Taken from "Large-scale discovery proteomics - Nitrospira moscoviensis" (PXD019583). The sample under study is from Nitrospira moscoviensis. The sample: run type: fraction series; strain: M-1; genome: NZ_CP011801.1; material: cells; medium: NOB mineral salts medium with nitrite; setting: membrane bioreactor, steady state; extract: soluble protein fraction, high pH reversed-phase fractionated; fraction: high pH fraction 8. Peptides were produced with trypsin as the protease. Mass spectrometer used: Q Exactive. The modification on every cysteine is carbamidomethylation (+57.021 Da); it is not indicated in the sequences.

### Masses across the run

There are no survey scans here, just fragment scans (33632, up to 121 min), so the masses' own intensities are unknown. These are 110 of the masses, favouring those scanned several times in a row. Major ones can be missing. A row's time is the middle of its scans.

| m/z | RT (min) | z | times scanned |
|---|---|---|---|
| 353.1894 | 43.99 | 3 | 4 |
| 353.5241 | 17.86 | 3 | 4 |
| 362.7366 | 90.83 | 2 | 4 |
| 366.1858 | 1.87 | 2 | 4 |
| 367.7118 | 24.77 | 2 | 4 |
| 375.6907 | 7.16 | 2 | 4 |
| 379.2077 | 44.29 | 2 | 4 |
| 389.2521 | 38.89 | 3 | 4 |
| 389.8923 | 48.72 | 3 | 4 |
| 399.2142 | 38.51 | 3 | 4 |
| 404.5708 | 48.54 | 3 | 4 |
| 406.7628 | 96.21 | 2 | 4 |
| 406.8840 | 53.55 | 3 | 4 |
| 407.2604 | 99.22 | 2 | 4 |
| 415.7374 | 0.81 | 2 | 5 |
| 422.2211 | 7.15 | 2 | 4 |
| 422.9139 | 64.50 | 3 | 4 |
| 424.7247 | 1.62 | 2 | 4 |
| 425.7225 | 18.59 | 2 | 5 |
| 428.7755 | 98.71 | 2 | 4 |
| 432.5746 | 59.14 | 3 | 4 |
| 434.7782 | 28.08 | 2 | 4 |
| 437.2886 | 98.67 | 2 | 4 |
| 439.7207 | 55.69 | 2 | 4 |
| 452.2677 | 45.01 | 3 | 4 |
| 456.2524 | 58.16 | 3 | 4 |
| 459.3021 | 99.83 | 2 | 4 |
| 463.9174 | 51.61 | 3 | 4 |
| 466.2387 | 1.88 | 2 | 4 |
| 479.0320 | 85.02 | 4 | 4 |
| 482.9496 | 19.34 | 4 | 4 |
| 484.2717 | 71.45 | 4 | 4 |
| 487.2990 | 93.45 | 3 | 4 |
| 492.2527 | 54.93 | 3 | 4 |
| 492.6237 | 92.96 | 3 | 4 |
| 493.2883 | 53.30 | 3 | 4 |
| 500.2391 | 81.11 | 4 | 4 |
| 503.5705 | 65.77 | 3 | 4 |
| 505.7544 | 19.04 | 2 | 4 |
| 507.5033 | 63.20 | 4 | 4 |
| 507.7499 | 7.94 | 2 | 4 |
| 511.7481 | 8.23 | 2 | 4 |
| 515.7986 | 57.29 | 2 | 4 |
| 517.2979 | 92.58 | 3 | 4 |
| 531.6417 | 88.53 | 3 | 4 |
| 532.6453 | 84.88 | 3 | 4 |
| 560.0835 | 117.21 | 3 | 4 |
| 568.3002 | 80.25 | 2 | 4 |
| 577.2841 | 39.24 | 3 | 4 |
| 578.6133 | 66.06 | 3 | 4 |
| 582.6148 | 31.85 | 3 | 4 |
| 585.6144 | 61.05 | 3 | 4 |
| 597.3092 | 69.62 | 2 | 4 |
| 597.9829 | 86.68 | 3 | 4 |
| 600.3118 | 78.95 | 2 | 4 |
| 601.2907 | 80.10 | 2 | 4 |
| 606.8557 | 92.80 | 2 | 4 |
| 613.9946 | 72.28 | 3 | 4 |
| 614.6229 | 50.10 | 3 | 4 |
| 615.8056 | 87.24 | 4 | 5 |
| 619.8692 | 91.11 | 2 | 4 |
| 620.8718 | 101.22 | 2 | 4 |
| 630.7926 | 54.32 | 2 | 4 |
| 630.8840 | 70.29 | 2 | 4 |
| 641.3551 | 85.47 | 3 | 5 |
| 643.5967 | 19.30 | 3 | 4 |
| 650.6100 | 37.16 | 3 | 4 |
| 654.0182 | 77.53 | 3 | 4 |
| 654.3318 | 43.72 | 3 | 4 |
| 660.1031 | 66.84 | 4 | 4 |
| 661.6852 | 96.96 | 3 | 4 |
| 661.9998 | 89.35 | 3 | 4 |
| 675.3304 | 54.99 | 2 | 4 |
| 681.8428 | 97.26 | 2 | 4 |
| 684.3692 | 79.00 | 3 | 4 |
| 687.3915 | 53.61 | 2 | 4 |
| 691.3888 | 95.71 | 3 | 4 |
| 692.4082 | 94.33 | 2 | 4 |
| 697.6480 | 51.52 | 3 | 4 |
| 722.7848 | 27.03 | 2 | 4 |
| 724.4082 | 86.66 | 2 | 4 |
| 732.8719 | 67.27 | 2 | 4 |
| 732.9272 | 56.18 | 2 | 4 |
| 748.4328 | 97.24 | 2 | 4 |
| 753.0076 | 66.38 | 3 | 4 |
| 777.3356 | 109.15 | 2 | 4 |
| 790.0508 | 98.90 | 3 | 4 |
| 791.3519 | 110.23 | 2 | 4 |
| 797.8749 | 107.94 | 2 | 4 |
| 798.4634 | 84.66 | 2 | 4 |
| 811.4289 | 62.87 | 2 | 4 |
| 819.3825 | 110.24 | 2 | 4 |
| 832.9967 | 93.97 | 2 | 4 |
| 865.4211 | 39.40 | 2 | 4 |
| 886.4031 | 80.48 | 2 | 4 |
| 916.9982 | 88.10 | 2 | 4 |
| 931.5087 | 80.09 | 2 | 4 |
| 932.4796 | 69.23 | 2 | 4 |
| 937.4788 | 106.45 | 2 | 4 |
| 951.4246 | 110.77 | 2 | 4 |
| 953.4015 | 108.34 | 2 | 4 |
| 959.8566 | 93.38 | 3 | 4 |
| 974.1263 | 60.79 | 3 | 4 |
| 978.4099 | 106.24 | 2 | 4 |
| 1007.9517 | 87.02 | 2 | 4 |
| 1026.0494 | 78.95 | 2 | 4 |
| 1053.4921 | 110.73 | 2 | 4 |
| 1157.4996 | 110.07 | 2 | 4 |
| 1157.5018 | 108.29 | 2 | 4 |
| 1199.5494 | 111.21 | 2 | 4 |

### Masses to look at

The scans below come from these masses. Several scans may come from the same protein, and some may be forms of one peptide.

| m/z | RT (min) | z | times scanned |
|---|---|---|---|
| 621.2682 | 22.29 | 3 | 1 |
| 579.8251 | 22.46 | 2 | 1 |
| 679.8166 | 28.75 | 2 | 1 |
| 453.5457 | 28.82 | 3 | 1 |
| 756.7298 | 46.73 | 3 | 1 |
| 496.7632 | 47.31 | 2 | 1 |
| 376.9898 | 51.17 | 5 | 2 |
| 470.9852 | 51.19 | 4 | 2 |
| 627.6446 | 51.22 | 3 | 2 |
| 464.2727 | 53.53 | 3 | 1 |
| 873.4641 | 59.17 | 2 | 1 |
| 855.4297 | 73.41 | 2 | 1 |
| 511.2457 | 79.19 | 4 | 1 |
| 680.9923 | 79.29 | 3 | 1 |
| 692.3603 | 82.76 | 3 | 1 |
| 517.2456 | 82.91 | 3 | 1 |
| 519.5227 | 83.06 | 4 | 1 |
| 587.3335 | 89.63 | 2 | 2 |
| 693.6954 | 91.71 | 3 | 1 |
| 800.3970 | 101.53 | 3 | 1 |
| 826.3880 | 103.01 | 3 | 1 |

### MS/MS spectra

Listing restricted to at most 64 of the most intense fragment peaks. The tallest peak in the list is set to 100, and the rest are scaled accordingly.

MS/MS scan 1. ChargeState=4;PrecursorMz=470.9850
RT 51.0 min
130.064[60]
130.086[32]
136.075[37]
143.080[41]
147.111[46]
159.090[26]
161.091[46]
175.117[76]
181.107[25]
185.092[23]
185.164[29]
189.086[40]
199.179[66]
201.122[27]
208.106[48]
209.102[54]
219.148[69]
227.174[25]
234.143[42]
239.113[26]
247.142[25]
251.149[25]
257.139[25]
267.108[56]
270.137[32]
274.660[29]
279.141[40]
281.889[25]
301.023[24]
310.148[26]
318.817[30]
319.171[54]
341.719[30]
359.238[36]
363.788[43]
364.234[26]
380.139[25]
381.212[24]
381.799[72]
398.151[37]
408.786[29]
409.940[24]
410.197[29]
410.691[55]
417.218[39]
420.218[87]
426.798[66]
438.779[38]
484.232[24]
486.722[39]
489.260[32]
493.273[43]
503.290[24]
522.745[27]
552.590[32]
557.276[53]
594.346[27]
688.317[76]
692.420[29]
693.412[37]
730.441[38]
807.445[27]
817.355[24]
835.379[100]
Best match: LLHEMITAHFMHTGSR
ID confidence: 0.99
Lower-ranked matches: none close
Protein: Glutamate synthase [NADPH] large chain (gltB, A0A0K2GHL8)
Fragment annotation: y1 at 175.12, a2 at 199.18, b2 at 227.17, b4++ at 247.14, y5-H2O++ at 270.14, y5++ at 279.14, int. TAH at 310.15, y3 at 319.17, b3 at 364.23, y4 at 420.22, y8++ at 486.72, b4 at 493.27, y5 at 557.28, y6 at 688.32, y7 at 835.38

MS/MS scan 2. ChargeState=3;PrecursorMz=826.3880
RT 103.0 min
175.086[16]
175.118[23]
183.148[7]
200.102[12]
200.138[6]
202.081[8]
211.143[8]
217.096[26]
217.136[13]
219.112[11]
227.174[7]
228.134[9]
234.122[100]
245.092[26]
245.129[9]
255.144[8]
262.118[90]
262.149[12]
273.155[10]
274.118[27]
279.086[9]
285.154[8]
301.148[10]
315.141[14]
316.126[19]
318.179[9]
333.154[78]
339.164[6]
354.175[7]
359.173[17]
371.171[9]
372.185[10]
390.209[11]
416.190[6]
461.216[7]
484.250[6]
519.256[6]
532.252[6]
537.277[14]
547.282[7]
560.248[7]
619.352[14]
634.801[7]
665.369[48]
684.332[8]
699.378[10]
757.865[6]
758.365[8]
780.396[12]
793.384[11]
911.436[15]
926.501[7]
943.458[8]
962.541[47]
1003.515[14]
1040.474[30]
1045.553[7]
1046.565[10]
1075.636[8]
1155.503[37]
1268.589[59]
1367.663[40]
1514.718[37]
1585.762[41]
Best match: NFAAGMSGGVAFVLDEMDKFQSR
ID confidence: 0.99
Lower-ranked matches: none close
Protein: Glutamate synthase [NADPH] large chain (gltB, A0A0K2GHL8)
Fragment annotation: y1 at 175.12, int. AAG at 200.10, int. SGG at 202.08, int. FA at 219.11, int. GVA at 228.13, a2 at 234.12, b2-NH3 at 245.09, b2 at 262.12, y2 at 262.15, int. GGVA at 285.15, int. SGGV at 301.15, b3-H2O at 315.14, b3-NH3 at 316.13, int. VAF at 318.18, b3 at 333.15, y3 at 390.21, b5 at 461.22, int. DKFQ at 519.26, y4 at 537.28, y10++ at 634.80, y5 at 665.37, y11++ at 684.33, y12++ at 757.87, y12++ isotope at 758.37, y6 at 780.40, y13++ at 793.38, y7 at 911.44, y17++ at 943.46, y8 at 1040.47, y9 at 1155.50, y10 at 1268.59, y11 at 1367.66, y12 at 1514.72, y13 at 1585.76

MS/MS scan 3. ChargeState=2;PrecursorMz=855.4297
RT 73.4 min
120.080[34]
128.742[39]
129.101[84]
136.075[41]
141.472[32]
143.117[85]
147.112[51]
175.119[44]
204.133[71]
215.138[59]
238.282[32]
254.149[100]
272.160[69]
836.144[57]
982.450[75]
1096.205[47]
Best match: GITLTLEGESNDYLGK
ID confidence: 0.90
Lower-ranked matches: none close
Protein: Glutamate synthase [NADPH] large chain (gltB, A0A0K2GHL8)
Fragment annotation: y1-H2O at 129.10, immonium Y at 136.08, a2 at 143.12, y1 at 147.11, y2 at 204.13, int. IT at 215.14, b3-H2O at 254.15, b3 at 272.16, y9 at 982.45

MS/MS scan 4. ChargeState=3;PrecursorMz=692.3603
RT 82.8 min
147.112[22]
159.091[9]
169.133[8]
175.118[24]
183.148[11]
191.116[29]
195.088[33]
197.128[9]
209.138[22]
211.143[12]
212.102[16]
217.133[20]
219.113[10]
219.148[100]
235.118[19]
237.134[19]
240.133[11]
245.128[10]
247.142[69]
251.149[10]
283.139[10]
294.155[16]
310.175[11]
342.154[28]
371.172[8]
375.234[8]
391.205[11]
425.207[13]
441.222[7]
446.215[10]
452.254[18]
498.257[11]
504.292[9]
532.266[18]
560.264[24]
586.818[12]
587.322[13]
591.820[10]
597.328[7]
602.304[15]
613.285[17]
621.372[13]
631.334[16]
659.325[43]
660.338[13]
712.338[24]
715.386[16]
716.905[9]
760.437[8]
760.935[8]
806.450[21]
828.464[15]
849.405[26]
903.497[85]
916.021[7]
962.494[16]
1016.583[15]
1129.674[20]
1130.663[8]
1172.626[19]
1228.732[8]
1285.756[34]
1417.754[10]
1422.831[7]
Best match: AFFGHVPFPLLHVDTSYK
ID confidence: 0.99
Lower-ranked matches: none close
Protein: Sulfate adenylyltransferase subunit 2 (cysD, A0A0K2G762)
Fragment annotation: y1 at 147.11, a2 at 191.12, b2 at 219.11, int. GHV at 294.16, y2 at 310.18, int. FGH at 342.15, int. GHVP at 391.21, y7++ at 425.21, int. FGHV at 441.22, y4 at 498.26, a5 at 532.27, b5 at 560.26, y10++ at 586.82, y10++ isotope at 587.32, y5 at 613.29, a6 at 631.33, b6 at 659.33, y6 at 712.34, y7 at 849.41, y8 at 962.49, y10 at 1172.63
Apparently also in the isolation window: FVVPNPHGVLLPGQFVTVR (3+, m/z 692.73): y1 at 175.12, b2 at 247.14, y3 at 375.23, y5 at 621.37, y7 at 806.45, y8 at 903.50, y9 at 1016.58, y10 at 1129.67, y11 at 1228.73, y12 at 1285.76

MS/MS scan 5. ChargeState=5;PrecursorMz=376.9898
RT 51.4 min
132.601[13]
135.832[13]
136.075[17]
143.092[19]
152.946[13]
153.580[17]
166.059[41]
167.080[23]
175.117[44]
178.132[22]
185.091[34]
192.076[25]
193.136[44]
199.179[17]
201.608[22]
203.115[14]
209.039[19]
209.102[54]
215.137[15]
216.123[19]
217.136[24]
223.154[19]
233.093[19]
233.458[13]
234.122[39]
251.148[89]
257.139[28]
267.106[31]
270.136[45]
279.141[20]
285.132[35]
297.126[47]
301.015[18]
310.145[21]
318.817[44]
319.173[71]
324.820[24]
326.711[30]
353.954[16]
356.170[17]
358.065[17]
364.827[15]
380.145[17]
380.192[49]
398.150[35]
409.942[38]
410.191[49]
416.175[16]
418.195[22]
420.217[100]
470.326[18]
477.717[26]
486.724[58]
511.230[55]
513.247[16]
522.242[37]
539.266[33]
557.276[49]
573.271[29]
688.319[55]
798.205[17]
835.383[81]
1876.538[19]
The same neutral mass as scan 1, at another charge and at about the same time. The peaks in common include that scan's y1, y3, y4, y5, y5++, y6, y7 and y8++.
Best match: LLHEMITAHFMHTGSR
ID confidence: 0.95
Lower-ranked matches: none close
Protein: Glutamate synthase [NADPH] large chain (gltB, A0A0K2GHL8)
Fragment annotation: y1 at 175.12, a2 at 199.18, y4-H2O++ at 201.61, y5-H2O++ at 270.14, y5++ at 279.14, y3 at 319.17, y8+++ at 324.82, int. AHF at 356.17, int. LHE at 380.19, int. HEM at 398.15, int. HFM at 416.18, y7++ at 418.20, y4 at 420.22, y8-H2O++ at 477.72, y8++ at 486.72, int. LHEM at 511.23, y9++ at 522.24, y5-H2O at 539.27, y5 at 557.28, y6 at 688.32, y7 at 835.38

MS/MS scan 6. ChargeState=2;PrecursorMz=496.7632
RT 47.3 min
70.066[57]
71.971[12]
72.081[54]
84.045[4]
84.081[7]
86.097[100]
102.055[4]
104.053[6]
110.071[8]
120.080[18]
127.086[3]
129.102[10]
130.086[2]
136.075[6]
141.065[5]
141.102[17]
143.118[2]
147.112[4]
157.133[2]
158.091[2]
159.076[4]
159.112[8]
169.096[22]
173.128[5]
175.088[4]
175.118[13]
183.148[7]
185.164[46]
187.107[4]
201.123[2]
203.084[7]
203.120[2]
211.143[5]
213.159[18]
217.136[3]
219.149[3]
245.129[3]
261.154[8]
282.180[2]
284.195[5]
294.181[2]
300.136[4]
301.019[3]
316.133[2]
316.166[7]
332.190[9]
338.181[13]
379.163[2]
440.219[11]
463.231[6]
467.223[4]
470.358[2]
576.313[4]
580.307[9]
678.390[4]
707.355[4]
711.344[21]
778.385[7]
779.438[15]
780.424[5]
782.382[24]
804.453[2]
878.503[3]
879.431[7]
Best match: IPAMIEYR
ID confidence: 0.99
Lower-ranked matches: none close
Protein: Sulfate adenylyltransferase subunit 2 (cysD, A0A0K2G762)
Fragment annotation: immonium P at 70.07, immonium E-H2O at 84.05, immonium L/I at 86.10, immonium E at 102.06, immonium M at 104.05, immonium Y at 136.08, int. PA-CO at 141.10, y1-NH3 at 158.09, int. PA at 169.10, int. AM-CO at 175.09, y1 at 175.12, a2 at 183.15, int. AM at 203.08, b2 at 211.14, int. MI-CO at 217.14, int. MI at 245.13, b3 at 282.18, int. PAM at 300.14, int. AMI at 316.17, y2 at 338.18, y7++ at 440.22, y3 at 467.22, y4 at 580.31, y5 at 711.34, y6 at 782.38, y7 at 879.43
Apparently also in the isolation window: VLAMIMAGGK (2+, m/z 495.78): y1 at 147.11, b2 at 213.16, y3 at 261.15, b3 at 284.20, y4 at 332.19, y5 at 463.23, y6 at 576.31, y7 at 707.36, y8 at 778.39

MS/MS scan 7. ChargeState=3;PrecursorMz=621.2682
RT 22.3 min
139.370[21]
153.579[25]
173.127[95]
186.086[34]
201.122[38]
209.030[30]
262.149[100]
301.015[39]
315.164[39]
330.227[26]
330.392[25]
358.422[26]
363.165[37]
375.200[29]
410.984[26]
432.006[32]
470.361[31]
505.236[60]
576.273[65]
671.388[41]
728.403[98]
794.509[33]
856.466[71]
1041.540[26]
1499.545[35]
Best match: QSEEMAHSEGTVAGADSR
ID confidence: 0.60
Lower-ranked matches: none close
Protein: Putative Wzy family polymerase, exosortase system type 1 associated (NITMOv2_3381, A0A0K2GFN4), if the peptide is right
Fragment annotation: y2 at 262.15, y5 at 505.24, y6 at 576.27

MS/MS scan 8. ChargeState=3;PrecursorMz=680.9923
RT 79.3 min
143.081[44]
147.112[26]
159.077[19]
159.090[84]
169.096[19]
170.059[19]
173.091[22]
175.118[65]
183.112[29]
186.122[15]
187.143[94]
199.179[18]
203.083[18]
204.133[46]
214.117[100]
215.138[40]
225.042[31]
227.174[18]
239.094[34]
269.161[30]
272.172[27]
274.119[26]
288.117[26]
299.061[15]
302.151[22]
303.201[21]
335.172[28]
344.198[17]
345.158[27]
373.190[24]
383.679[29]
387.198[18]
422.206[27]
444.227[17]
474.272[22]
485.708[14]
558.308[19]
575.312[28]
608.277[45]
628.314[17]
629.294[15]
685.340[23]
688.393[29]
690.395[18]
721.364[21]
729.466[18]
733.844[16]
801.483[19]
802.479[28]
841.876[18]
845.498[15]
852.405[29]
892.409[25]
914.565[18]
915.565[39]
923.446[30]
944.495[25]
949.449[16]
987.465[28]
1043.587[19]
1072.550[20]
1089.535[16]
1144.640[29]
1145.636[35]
Best match: EAYKHFDNLAMLWSMGK
ID confidence: 0.99
Lower-ranked matches: none close
Protein: Sulfate adenylyltransferase subunit 2 (cysD, A0A0K2G762)
Fragment annotation: y1 at 147.11, immonium W at 159.09, a2 at 173.09, y2-H2O at 186.12, y2 at 204.13, y3 at 335.17, int. LWS at 387.20, y4 at 422.21, y5 at 608.28, b5 at 629.29, y6 at 721.36, y7 at 852.41, y8 at 923.45
Apparently also in the isolation window: AAAMVLIITGNVGK (2+, m/z 679.39): b2 at 143.08, b3 at 214.12, y3 at 303.20, b4 at 345.16, b5 at 444.23, y6 at 575.31, y7 at 688.39, y8 at 801.48, y9 at 914.57

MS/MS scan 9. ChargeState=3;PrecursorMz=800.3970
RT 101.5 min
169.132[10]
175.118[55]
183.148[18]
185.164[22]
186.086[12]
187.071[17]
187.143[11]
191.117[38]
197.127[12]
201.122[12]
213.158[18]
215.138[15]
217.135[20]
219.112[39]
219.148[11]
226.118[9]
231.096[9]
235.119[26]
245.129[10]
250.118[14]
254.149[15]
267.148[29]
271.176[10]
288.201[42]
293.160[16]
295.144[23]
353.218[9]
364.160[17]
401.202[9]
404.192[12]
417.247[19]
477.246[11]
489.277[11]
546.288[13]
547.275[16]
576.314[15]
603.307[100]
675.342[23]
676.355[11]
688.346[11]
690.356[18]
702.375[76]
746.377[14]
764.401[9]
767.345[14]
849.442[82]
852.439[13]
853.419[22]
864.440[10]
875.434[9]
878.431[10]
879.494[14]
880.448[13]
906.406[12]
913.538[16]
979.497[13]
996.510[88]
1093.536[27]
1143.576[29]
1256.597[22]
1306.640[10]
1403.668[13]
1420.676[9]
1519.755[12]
Best match: FAGQPEHIVNYFFFVGEELR
ID confidence: 0.99
Lower-ranked matches: none close
Protein: Glutamate synthase [NADPH] large chain (gltB, A0A0K2GHL8)
Fragment annotation: y1 at 175.12, int. IV-CO at 185.16, int. GQ at 186.09, int. GE at 187.07, a2 at 191.12, int. IV at 213.16, b2 at 219.11, int. QP at 226.12, int. FF-CO at 267.15, y2-NH3 at 271.18, y2 at 288.20, int. FF at 295.14, int. PEH at 364.16, b4 at 404.19, y3 at 417.25, int. PEHI at 477.25, y4 at 546.29, b10++ at 547.28, int. PEHIV at 576.31, y5 at 603.31, int. PEHIVN at 690.36, y6 at 702.38, b7 at 767.35, y7 at 849.44, b9 at 979.50, y8 at 996.51, b10 at 1093.54, y9 at 1143.58, b11 at 1256.60, y10 at 1306.64, b12 at 1403.67, y11 at 1420.68, y12 at 1519.76

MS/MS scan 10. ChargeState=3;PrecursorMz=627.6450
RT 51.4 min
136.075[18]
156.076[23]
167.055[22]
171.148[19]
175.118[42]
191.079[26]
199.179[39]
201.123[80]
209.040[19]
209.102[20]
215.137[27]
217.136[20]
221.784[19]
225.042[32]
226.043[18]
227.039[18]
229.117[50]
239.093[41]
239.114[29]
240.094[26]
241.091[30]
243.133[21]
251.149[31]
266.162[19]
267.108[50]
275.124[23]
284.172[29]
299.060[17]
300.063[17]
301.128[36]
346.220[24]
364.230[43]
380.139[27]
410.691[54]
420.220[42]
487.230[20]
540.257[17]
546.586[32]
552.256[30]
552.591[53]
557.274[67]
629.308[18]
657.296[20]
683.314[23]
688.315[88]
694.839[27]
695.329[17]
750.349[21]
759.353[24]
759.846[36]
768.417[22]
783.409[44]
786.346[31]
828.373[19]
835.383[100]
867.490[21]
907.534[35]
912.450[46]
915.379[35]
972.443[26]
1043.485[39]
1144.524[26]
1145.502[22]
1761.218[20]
The same neutral mass as scan 5, at another charge and at about the same time. Shared peaks include that scan's y1, y4, y5, y6 and y7.
Best match: LLHEMITAHFMHTGSR
ID confidence: 0.99
Lower-ranked matches: none close
Protein: Glutamate synthase [NADPH] large chain (gltB, A0A0K2GHL8)
Fragment annotation: y1 at 175.12, a2 at 199.18, b3-H2O at 346.22, b3 at 364.23, y4 at 420.22, y5-NH3 at 540.26, y14+++ at 552.26, y14+++ isotope at 552.59, y5 at 557.27, y11++ at 629.31, y6 at 688.32, y13-H2O++ at 750.35, y13++ at 759.35, y7 at 835.38, y8 at 972.44, y9 at 1043.49, y10 at 1144.52

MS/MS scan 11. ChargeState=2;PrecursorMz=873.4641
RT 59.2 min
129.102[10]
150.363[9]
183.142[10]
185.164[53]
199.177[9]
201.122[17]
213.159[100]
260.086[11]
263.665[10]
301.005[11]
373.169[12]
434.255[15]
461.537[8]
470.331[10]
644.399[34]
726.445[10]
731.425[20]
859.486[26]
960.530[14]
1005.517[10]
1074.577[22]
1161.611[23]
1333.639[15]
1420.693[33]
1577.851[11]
Best match: VLISGDSGGTGASPLSSIK
ID confidence: 0.99
Lower-ranked matches: none close
Protein: Glutamate synthase [NADPH] large chain (gltB, A0A0K2GHL8)
Fragment annotation: y1-H2O at 129.10, a2 at 185.16, int. IS at 201.12, b2 at 213.16, int. SGD at 260.09, int. ISGD at 373.17, y4 at 434.26, y6 at 644.40, y7 at 731.43, y9 at 859.49, y10 at 960.53, y12 at 1074.58, y13 at 1161.61, y15 at 1333.64, y16 at 1420.69

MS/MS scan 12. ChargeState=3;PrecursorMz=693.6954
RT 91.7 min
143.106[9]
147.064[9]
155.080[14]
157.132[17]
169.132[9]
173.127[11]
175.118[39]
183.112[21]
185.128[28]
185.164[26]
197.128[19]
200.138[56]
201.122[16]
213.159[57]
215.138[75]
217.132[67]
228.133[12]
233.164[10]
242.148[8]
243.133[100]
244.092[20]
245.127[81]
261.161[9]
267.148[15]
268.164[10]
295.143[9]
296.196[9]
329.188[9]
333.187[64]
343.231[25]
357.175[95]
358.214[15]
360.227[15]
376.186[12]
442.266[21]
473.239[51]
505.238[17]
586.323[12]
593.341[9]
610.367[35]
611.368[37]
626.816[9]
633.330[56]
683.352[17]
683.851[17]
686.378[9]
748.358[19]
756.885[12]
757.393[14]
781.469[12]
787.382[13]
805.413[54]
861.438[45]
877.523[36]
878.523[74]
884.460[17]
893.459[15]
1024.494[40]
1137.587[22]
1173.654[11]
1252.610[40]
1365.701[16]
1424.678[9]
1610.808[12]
Best match: LENIPFIDLYLDKGDGTR
ID confidence: 0.99
Lower-ranked matches: none close
Protein: Sulfate adenylyltransferase subunit 2 (cysD, A0A0K2G762)
Fragment annotation: y1 at 175.12, int. NI-CO at 200.14, a2 at 215.14, int. PF-CO at 217.13, int. NI at 228.13, int. FI-CO at 233.16, b2 at 243.13, int. EN at 244.09, int. PF at 245.13, int. FI at 261.16, y3 at 333.19, b3 at 357.18, int. IPF at 358.21, int. FID at 376.19, int. PFID at 473.24, y5 at 505.24, int. PFIDL at 586.32, y11++ at 626.82, y6 at 633.33, y12++ at 683.35, y12++ isotope at 683.85, y7 at 748.36, y13++ at 756.89, y13++ isotope at 757.39, y14++ at 805.41, y8 at 861.44, b16-H2O++ at 893.46, y9 at 1024.49, y10 at 1137.59, y11 at 1252.61, y12 at 1365.70

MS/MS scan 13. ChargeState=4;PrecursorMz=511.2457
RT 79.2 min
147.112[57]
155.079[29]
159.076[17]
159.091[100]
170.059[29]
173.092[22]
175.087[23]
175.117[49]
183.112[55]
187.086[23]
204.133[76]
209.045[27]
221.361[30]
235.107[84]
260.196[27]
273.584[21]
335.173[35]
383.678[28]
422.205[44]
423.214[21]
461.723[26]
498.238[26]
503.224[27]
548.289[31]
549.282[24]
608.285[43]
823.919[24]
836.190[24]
Best match: EAYKHFDNLAMLWSMGK selected as M+1
ID confidence: 0.90
Lower-ranked matches: none close
Protein: Sulfate adenylyltransferase subunit 2 (cysD, A0A0K2G762)
Fragment annotation: y1 at 147.11, immonium W at 159.09, a2 at 173.09, y2 at 204.13, y3 at 335.17, y4 at 422.21, b8++ at 503.22, y5 at 608.29

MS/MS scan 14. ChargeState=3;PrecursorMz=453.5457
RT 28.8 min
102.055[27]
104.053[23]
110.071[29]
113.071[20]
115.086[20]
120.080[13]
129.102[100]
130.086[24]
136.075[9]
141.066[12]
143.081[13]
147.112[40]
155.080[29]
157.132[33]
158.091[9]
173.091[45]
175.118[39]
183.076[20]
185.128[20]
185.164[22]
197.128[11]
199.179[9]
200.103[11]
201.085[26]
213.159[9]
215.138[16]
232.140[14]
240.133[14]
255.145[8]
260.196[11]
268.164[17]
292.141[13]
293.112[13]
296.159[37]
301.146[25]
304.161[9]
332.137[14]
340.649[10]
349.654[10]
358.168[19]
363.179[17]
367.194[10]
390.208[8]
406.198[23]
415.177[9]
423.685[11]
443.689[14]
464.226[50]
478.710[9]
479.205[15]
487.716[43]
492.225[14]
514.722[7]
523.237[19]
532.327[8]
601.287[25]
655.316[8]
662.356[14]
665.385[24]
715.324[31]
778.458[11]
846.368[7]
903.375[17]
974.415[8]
Best match: EALAAGMNHTMGR
ID confidence: 0.99
Lower-ranked matches: none close
Protein: Sulfate adenylyltransferase subunit 2 (cysD, A0A0K2G762)
Fragment annotation: a1 at 102.06, immonium M at 104.05, immonium H at 110.07, int. AA-CO at 115.09, int. AA at 143.08, int. AL-CO at 157.13, y1-NH3 at 158.09, a2 at 173.09, y1 at 175.12, b2-H2O at 183.08, int. AL at 185.13, int. AAG at 200.10, b2 at 201.09, y2 at 232.14, y5-H2O++ at 292.14, b3-H2O at 296.16, y5++ at 301.15, y6-NH3++ at 349.65, y6++ at 358.17, y3 at 363.18, b4-H2O at 367.19, y7-NH3++ at 415.18, y7++ at 423.69, y8-NH3++ at 443.69, y4 at 464.23, y9-H2O++ at 478.71, y9-NH3++ at 479.21, y9++ at 487.72, y10-NH3++ at 514.72, y10++ at 523.24, y5 at 601.29, y6 at 715.32, y7 at 846.37, y9 at 974.42

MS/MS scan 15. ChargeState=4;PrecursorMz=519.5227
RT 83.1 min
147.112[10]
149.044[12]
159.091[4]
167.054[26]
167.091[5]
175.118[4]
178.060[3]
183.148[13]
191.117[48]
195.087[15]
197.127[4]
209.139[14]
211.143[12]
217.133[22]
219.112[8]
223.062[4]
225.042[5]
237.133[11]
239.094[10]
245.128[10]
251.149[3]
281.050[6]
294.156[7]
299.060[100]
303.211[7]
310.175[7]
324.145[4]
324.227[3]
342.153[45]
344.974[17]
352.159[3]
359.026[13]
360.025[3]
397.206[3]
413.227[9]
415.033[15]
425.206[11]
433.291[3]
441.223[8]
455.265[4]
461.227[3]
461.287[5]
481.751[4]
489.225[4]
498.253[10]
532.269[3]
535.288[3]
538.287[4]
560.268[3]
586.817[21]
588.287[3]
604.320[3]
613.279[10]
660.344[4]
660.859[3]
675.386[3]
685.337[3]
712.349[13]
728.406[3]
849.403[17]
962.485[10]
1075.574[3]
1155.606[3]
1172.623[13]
Same neutral mass as scan 4, in a different charge state and at about the same time. Shared peaks include scan 4's y4, y5, y6, y7, y7++, y8, y10 and y10++.
Best match: AFFGHVPFPLLHVDTSYK
ID confidence: 0.99
Lower-ranked matches: none close
Protein: Sulfate adenylyltransferase subunit 2 (cysD, A0A0K2G762)
Fragment annotation: y1 at 147.11, a2 at 191.12, b2 at 219.11, int. GHV at 294.16, y2 at 310.18, int. PLL at 324.23, int. FGH at 342.15, int. HVD at 352.16, y3 at 397.21, y7++ at 425.21, int. FGHV at 441.22, int. PFPL at 455.27, int. PLLH at 461.29, y8++ at 481.75, int. FFGH at 489.23, y4 at 498.25, y9++ at 538.29, y10++ at 586.82, y5 at 613.28, y11++ at 660.34, y6 at 712.35, y7 at 849.40, y8 at 962.49, y9 at 1075.57, y10-NH3 at 1155.61, y10 at 1172.62

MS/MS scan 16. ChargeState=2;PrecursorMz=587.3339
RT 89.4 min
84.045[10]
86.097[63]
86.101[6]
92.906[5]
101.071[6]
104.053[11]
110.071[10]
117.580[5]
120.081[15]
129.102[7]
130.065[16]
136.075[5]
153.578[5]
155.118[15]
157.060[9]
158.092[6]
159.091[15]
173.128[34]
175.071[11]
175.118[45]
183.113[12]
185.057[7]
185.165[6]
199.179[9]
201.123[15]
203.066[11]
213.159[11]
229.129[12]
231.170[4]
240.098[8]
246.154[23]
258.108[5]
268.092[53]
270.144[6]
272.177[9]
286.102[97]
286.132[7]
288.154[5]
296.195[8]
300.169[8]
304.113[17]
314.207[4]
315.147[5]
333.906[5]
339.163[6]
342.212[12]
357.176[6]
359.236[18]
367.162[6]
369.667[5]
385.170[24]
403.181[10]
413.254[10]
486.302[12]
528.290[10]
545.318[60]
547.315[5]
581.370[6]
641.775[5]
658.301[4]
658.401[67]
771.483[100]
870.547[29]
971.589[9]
Best match: DSTVLLWLAR
ID confidence: 0.99
Lower-ranked matches: none close
Protein: Sulfate adenylyltransferase subunit 2 (cysD, A0A0K2G762)
Fragment annotation: immonium L/I at 86.10, y1-NH3 at 158.09, immonium W at 159.09, int. TV-CO at 173.13, a2 at 175.07, y1 at 175.12, int. TV-H2O at 183.11, b2-H2O at 185.06, int. VL-CO at 185.17, int. TV at 201.12, b2 at 203.07, int. VL at 213.16, y2-NH3 at 229.13, y2 at 246.15, int. STV-H2O at 270.14, int. LW-CO at 272.18, b3-H2O at 286.10, int. STV at 288.15, int. TVL-H2O at 296.20, int. LW at 300.17, b3 at 304.11, int. TVL at 314.21, y3-NH3 at 342.21, y3 at 359.24, b4-H2O at 385.17, b4 at 403.18, int. LLW at 413.25, y8++ at 486.30, y4-NH3 at 528.29, y4 at 545.32, y5 at 658.40, y6 at 771.48, y7 at 870.55, y8 at 971.59

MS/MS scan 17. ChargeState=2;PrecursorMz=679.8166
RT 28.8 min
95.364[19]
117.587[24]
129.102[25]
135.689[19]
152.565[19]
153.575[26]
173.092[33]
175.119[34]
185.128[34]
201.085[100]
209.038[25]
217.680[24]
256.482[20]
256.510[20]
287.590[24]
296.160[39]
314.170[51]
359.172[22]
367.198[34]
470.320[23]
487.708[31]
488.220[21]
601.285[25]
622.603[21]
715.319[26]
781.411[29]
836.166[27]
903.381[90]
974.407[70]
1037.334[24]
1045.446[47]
Same neutral mass as scan 14, in a different charge state and at about the same time. Shared peaks include that scan's b2, y1, y5, y6, y9 and y9++.
Best match: EALAAGMNHTMGR
ID confidence: 0.99
Lower-ranked matches: none close
Protein: Sulfate adenylyltransferase subunit 2 (cysD, A0A0K2G762)
Fragment annotation: a2 at 173.09, y1 at 175.12, int. AL at 185.13, b2 at 201.09, b3-H2O at 296.16, b3 at 314.17, b4-H2O at 367.20, y9++ at 487.71, y5 at 601.29, y6 at 715.32, y8 at 903.38, y9 at 974.41, y10 at 1045.45

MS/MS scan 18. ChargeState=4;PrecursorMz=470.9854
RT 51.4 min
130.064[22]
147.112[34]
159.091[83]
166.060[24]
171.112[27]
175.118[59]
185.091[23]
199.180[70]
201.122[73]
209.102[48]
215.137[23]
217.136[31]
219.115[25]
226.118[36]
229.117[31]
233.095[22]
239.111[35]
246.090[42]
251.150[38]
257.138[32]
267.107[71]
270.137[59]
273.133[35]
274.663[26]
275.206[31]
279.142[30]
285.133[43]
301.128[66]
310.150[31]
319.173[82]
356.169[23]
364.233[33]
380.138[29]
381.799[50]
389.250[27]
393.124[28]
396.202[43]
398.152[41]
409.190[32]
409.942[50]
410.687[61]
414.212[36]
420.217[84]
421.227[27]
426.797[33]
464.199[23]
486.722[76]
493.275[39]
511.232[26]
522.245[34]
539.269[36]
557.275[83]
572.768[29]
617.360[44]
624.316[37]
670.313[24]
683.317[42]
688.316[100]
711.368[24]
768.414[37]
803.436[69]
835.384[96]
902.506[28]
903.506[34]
Same neutral mass as scan 5, in a different charge state and at about the same time. Shared peaks include that scan's y3, y4, y5, y5++, y6, y7, y8++ and y9++.
Best match: LLHEMITAHFMHTGSR
ID confidence: 0.99
Lower-ranked matches: none close
Protein: Glutamate synthase [NADPH] large chain (gltB, A0A0K2GHL8)
Fragment annotation: y1 at 175.12, a2 at 199.18, y5-H2O++ at 270.14, y5++ at 279.14, int. TAH at 310.15, y3 at 319.17, int. AHF at 356.17, b3 at 364.23, y7-H2O++ at 409.19, y4 at 420.22, y8++ at 486.72, b4 at 493.28, int. LHEM at 511.23, y9++ at 522.25, y5-H2O at 539.27, y5 at 557.28, y10++ at 572.77, b5 at 624.32, y6-H2O at 670.31, y6 at 688.32, y7 at 835.38
Apparently also in the isolation window: LGGMM[Oxidation]VWDLNKK (3+, m/z 469.91): y1 at 147.11, b2 at 171.11, y2 at 275.21, y3 at 389.25, y5 at 617.36, y6 at 803.44, y7 at 902.51

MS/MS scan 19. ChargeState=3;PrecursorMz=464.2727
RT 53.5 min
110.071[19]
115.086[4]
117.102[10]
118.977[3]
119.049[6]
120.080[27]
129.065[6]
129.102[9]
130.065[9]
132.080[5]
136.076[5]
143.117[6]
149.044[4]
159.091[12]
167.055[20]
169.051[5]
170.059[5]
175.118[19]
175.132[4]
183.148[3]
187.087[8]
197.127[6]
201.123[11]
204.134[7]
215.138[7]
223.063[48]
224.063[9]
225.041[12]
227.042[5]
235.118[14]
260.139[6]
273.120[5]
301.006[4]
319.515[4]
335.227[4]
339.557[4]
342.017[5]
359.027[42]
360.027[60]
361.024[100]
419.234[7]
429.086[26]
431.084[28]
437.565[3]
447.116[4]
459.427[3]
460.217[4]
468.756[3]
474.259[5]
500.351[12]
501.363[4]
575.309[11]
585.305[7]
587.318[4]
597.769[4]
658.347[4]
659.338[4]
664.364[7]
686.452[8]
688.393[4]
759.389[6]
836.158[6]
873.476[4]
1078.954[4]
Best match: no confident match

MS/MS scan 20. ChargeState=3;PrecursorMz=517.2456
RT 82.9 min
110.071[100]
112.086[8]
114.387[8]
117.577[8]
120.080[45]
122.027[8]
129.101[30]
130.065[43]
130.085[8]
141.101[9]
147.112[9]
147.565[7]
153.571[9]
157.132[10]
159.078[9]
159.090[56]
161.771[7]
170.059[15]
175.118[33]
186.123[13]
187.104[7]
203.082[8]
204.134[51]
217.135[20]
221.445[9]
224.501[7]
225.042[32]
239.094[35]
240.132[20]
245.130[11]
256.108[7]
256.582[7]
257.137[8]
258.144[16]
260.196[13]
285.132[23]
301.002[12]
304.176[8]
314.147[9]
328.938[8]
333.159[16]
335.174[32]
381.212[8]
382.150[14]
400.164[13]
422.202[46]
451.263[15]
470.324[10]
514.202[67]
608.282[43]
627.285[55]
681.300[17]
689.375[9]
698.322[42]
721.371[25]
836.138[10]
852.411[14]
Against scan 8, the neutral mass is about 491.24 Da lighter. Recurring here: that scan's y1, y2, y3, y4, y5, y6 and y7.
Best match: HFDNLAMLWSMGK
ID confidence: 0.99
Lower-ranked matches: none close
Protein: Sulfate adenylyltransferase subunit 2 (cysD, A0A0K2G762)
Fragment annotation: immonium H at 110.07, immonium F at 120.08, y1-H2O at 129.10, y1-NH3 at 130.09, y1 at 147.11, immonium W at 159.09, y2-H2O at 186.12, y2-NH3 at 187.10, int. AM at 203.08, y2 at 204.13, int. ML-CO at 217.14, int. ML at 245.13, a2 at 257.14, b2 at 285.13, b5++ at 314.15, y3 at 335.17, b3-H2O at 382.15, b3 at 400.16, y4 at 422.20, b4 at 514.20, y5 at 608.28, b5 at 627.29, b6-NH3 at 681.30, b6 at 698.32, y6 at 721.37, y7 at 852.41

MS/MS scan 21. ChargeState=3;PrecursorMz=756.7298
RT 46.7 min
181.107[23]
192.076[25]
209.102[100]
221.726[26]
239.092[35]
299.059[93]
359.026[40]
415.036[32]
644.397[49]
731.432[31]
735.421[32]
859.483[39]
Compared with scan 11, the neutral mass is about 522.25 Da heavier. The peaks in common include scan 11's y6, y7 and y9. Moved by the same mass: scan 11's b2 to 735.42 (b7 here).
Best match: AHADKVLISGDSGGTGASPLSSIK
ID confidence: 0.60
Lower-ranked matches: none close
Protein: Glutamate synthase [NADPH] large chain (gltB, A0A0K2GHL8), if the peptide is right
Fragment annotation: a2 at 181.11, b2 at 209.10, y6 at 644.40, y7 at 731.43, b7 at 735.42, y9 at 859.48

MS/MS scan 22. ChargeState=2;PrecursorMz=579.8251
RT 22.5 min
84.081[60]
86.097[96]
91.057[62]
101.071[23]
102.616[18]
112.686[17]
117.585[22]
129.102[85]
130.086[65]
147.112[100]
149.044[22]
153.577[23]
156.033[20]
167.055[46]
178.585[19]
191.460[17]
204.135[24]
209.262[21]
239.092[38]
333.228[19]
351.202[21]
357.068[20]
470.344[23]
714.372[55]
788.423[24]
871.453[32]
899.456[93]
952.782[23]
Best match: IRVETDGQLK
ID confidence: 0.90
Lower-ranked matches: none close
Protein: Glutamate synthase [NADPH] large chain (gltB, A0A0K2GHL8)
Fragment annotation: immonium K-NH3 at 84.08, immonium L/I at 86.10, immonium Q at 101.07, y1-H2O at 129.10, y1-NH3 at 130.09, y1 at 147.11, b6 at 714.37, y8-H2O at 871.45, b8 at 899.46

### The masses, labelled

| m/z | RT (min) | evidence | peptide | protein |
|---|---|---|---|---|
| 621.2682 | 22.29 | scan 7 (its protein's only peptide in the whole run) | QSEEMAHSEGTVAGADSR (uncertain) | Putative Wzy family polymerase, exosortase system type 1 associated (A0A0K2GFN4), if the peptide is right (rests on one peptide) |
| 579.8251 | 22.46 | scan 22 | IRVETDGQLK | gltB |
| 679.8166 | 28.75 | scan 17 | EALAAGMNHTMGR | cysD |
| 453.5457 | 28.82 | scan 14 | EALAAGMNHTMGR | cysD |
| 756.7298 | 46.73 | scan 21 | AHADKVLISGDSGGTGASPLSSIK (uncertain) | gltB, if the peptide is right |
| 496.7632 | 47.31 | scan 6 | IPAMIEYR | cysD |
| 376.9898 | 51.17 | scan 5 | LLHEMITAHFMHTGSR | gltB |
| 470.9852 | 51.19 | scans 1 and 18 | LLHEMITAHFMHTGSR | gltB |
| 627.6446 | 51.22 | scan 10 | LLHEMITAHFMHTGSR | gltB |
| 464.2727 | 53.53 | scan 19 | no label | - |
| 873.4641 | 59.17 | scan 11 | VLISGDSGGTGASPLSSIK | gltB |
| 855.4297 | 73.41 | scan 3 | GITLTLEGESNDYLGK | gltB |
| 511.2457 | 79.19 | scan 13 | EAYKHFDNLAMLWSMGK selected as M+1 | cysD |
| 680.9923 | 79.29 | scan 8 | EAYKHFDNLAMLWSMGK | cysD |
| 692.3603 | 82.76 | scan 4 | AFFGHVPFPLLHVDTSYK | cysD |
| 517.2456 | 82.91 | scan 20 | HFDNLAMLWSMGK | cysD |
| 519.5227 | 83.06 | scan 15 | AFFGHVPFPLLHVDTSYK | cysD |
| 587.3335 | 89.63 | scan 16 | DSTVLLWLAR | cysD |
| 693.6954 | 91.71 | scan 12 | LENIPFIDLYLDKGDGTR | cysD |
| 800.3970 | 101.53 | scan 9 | FAGQPEHIVNYFFFVGEELR | gltB |
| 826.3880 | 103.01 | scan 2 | NFAAGMSGGVAFVLDEMDKFQSR | gltB |

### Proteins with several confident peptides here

- Scans 1, 2, 3, 5, 9, 10, 11, 18 and 22: 6 peptides of Glutamate synthase [NADPH] large chain (gltB, A0A0K2GHL8). These scans cover residues 1048-1066, 1092-1101, 1155-1174, 1312-1327, 1411-1433 and 1452-1467 of its 1506 residues. Scan 21 may belong here too.
- Scans 4, 6, 8, 12, 13, 14, 15, 16, 17 and 20: 7 peptides of Sulfate adenylyltransferase subunit 2 (cysD, A0A0K2G762). These scans cover residues 17-43, 45-70, 88-100 and 193-210 of its 265 residues.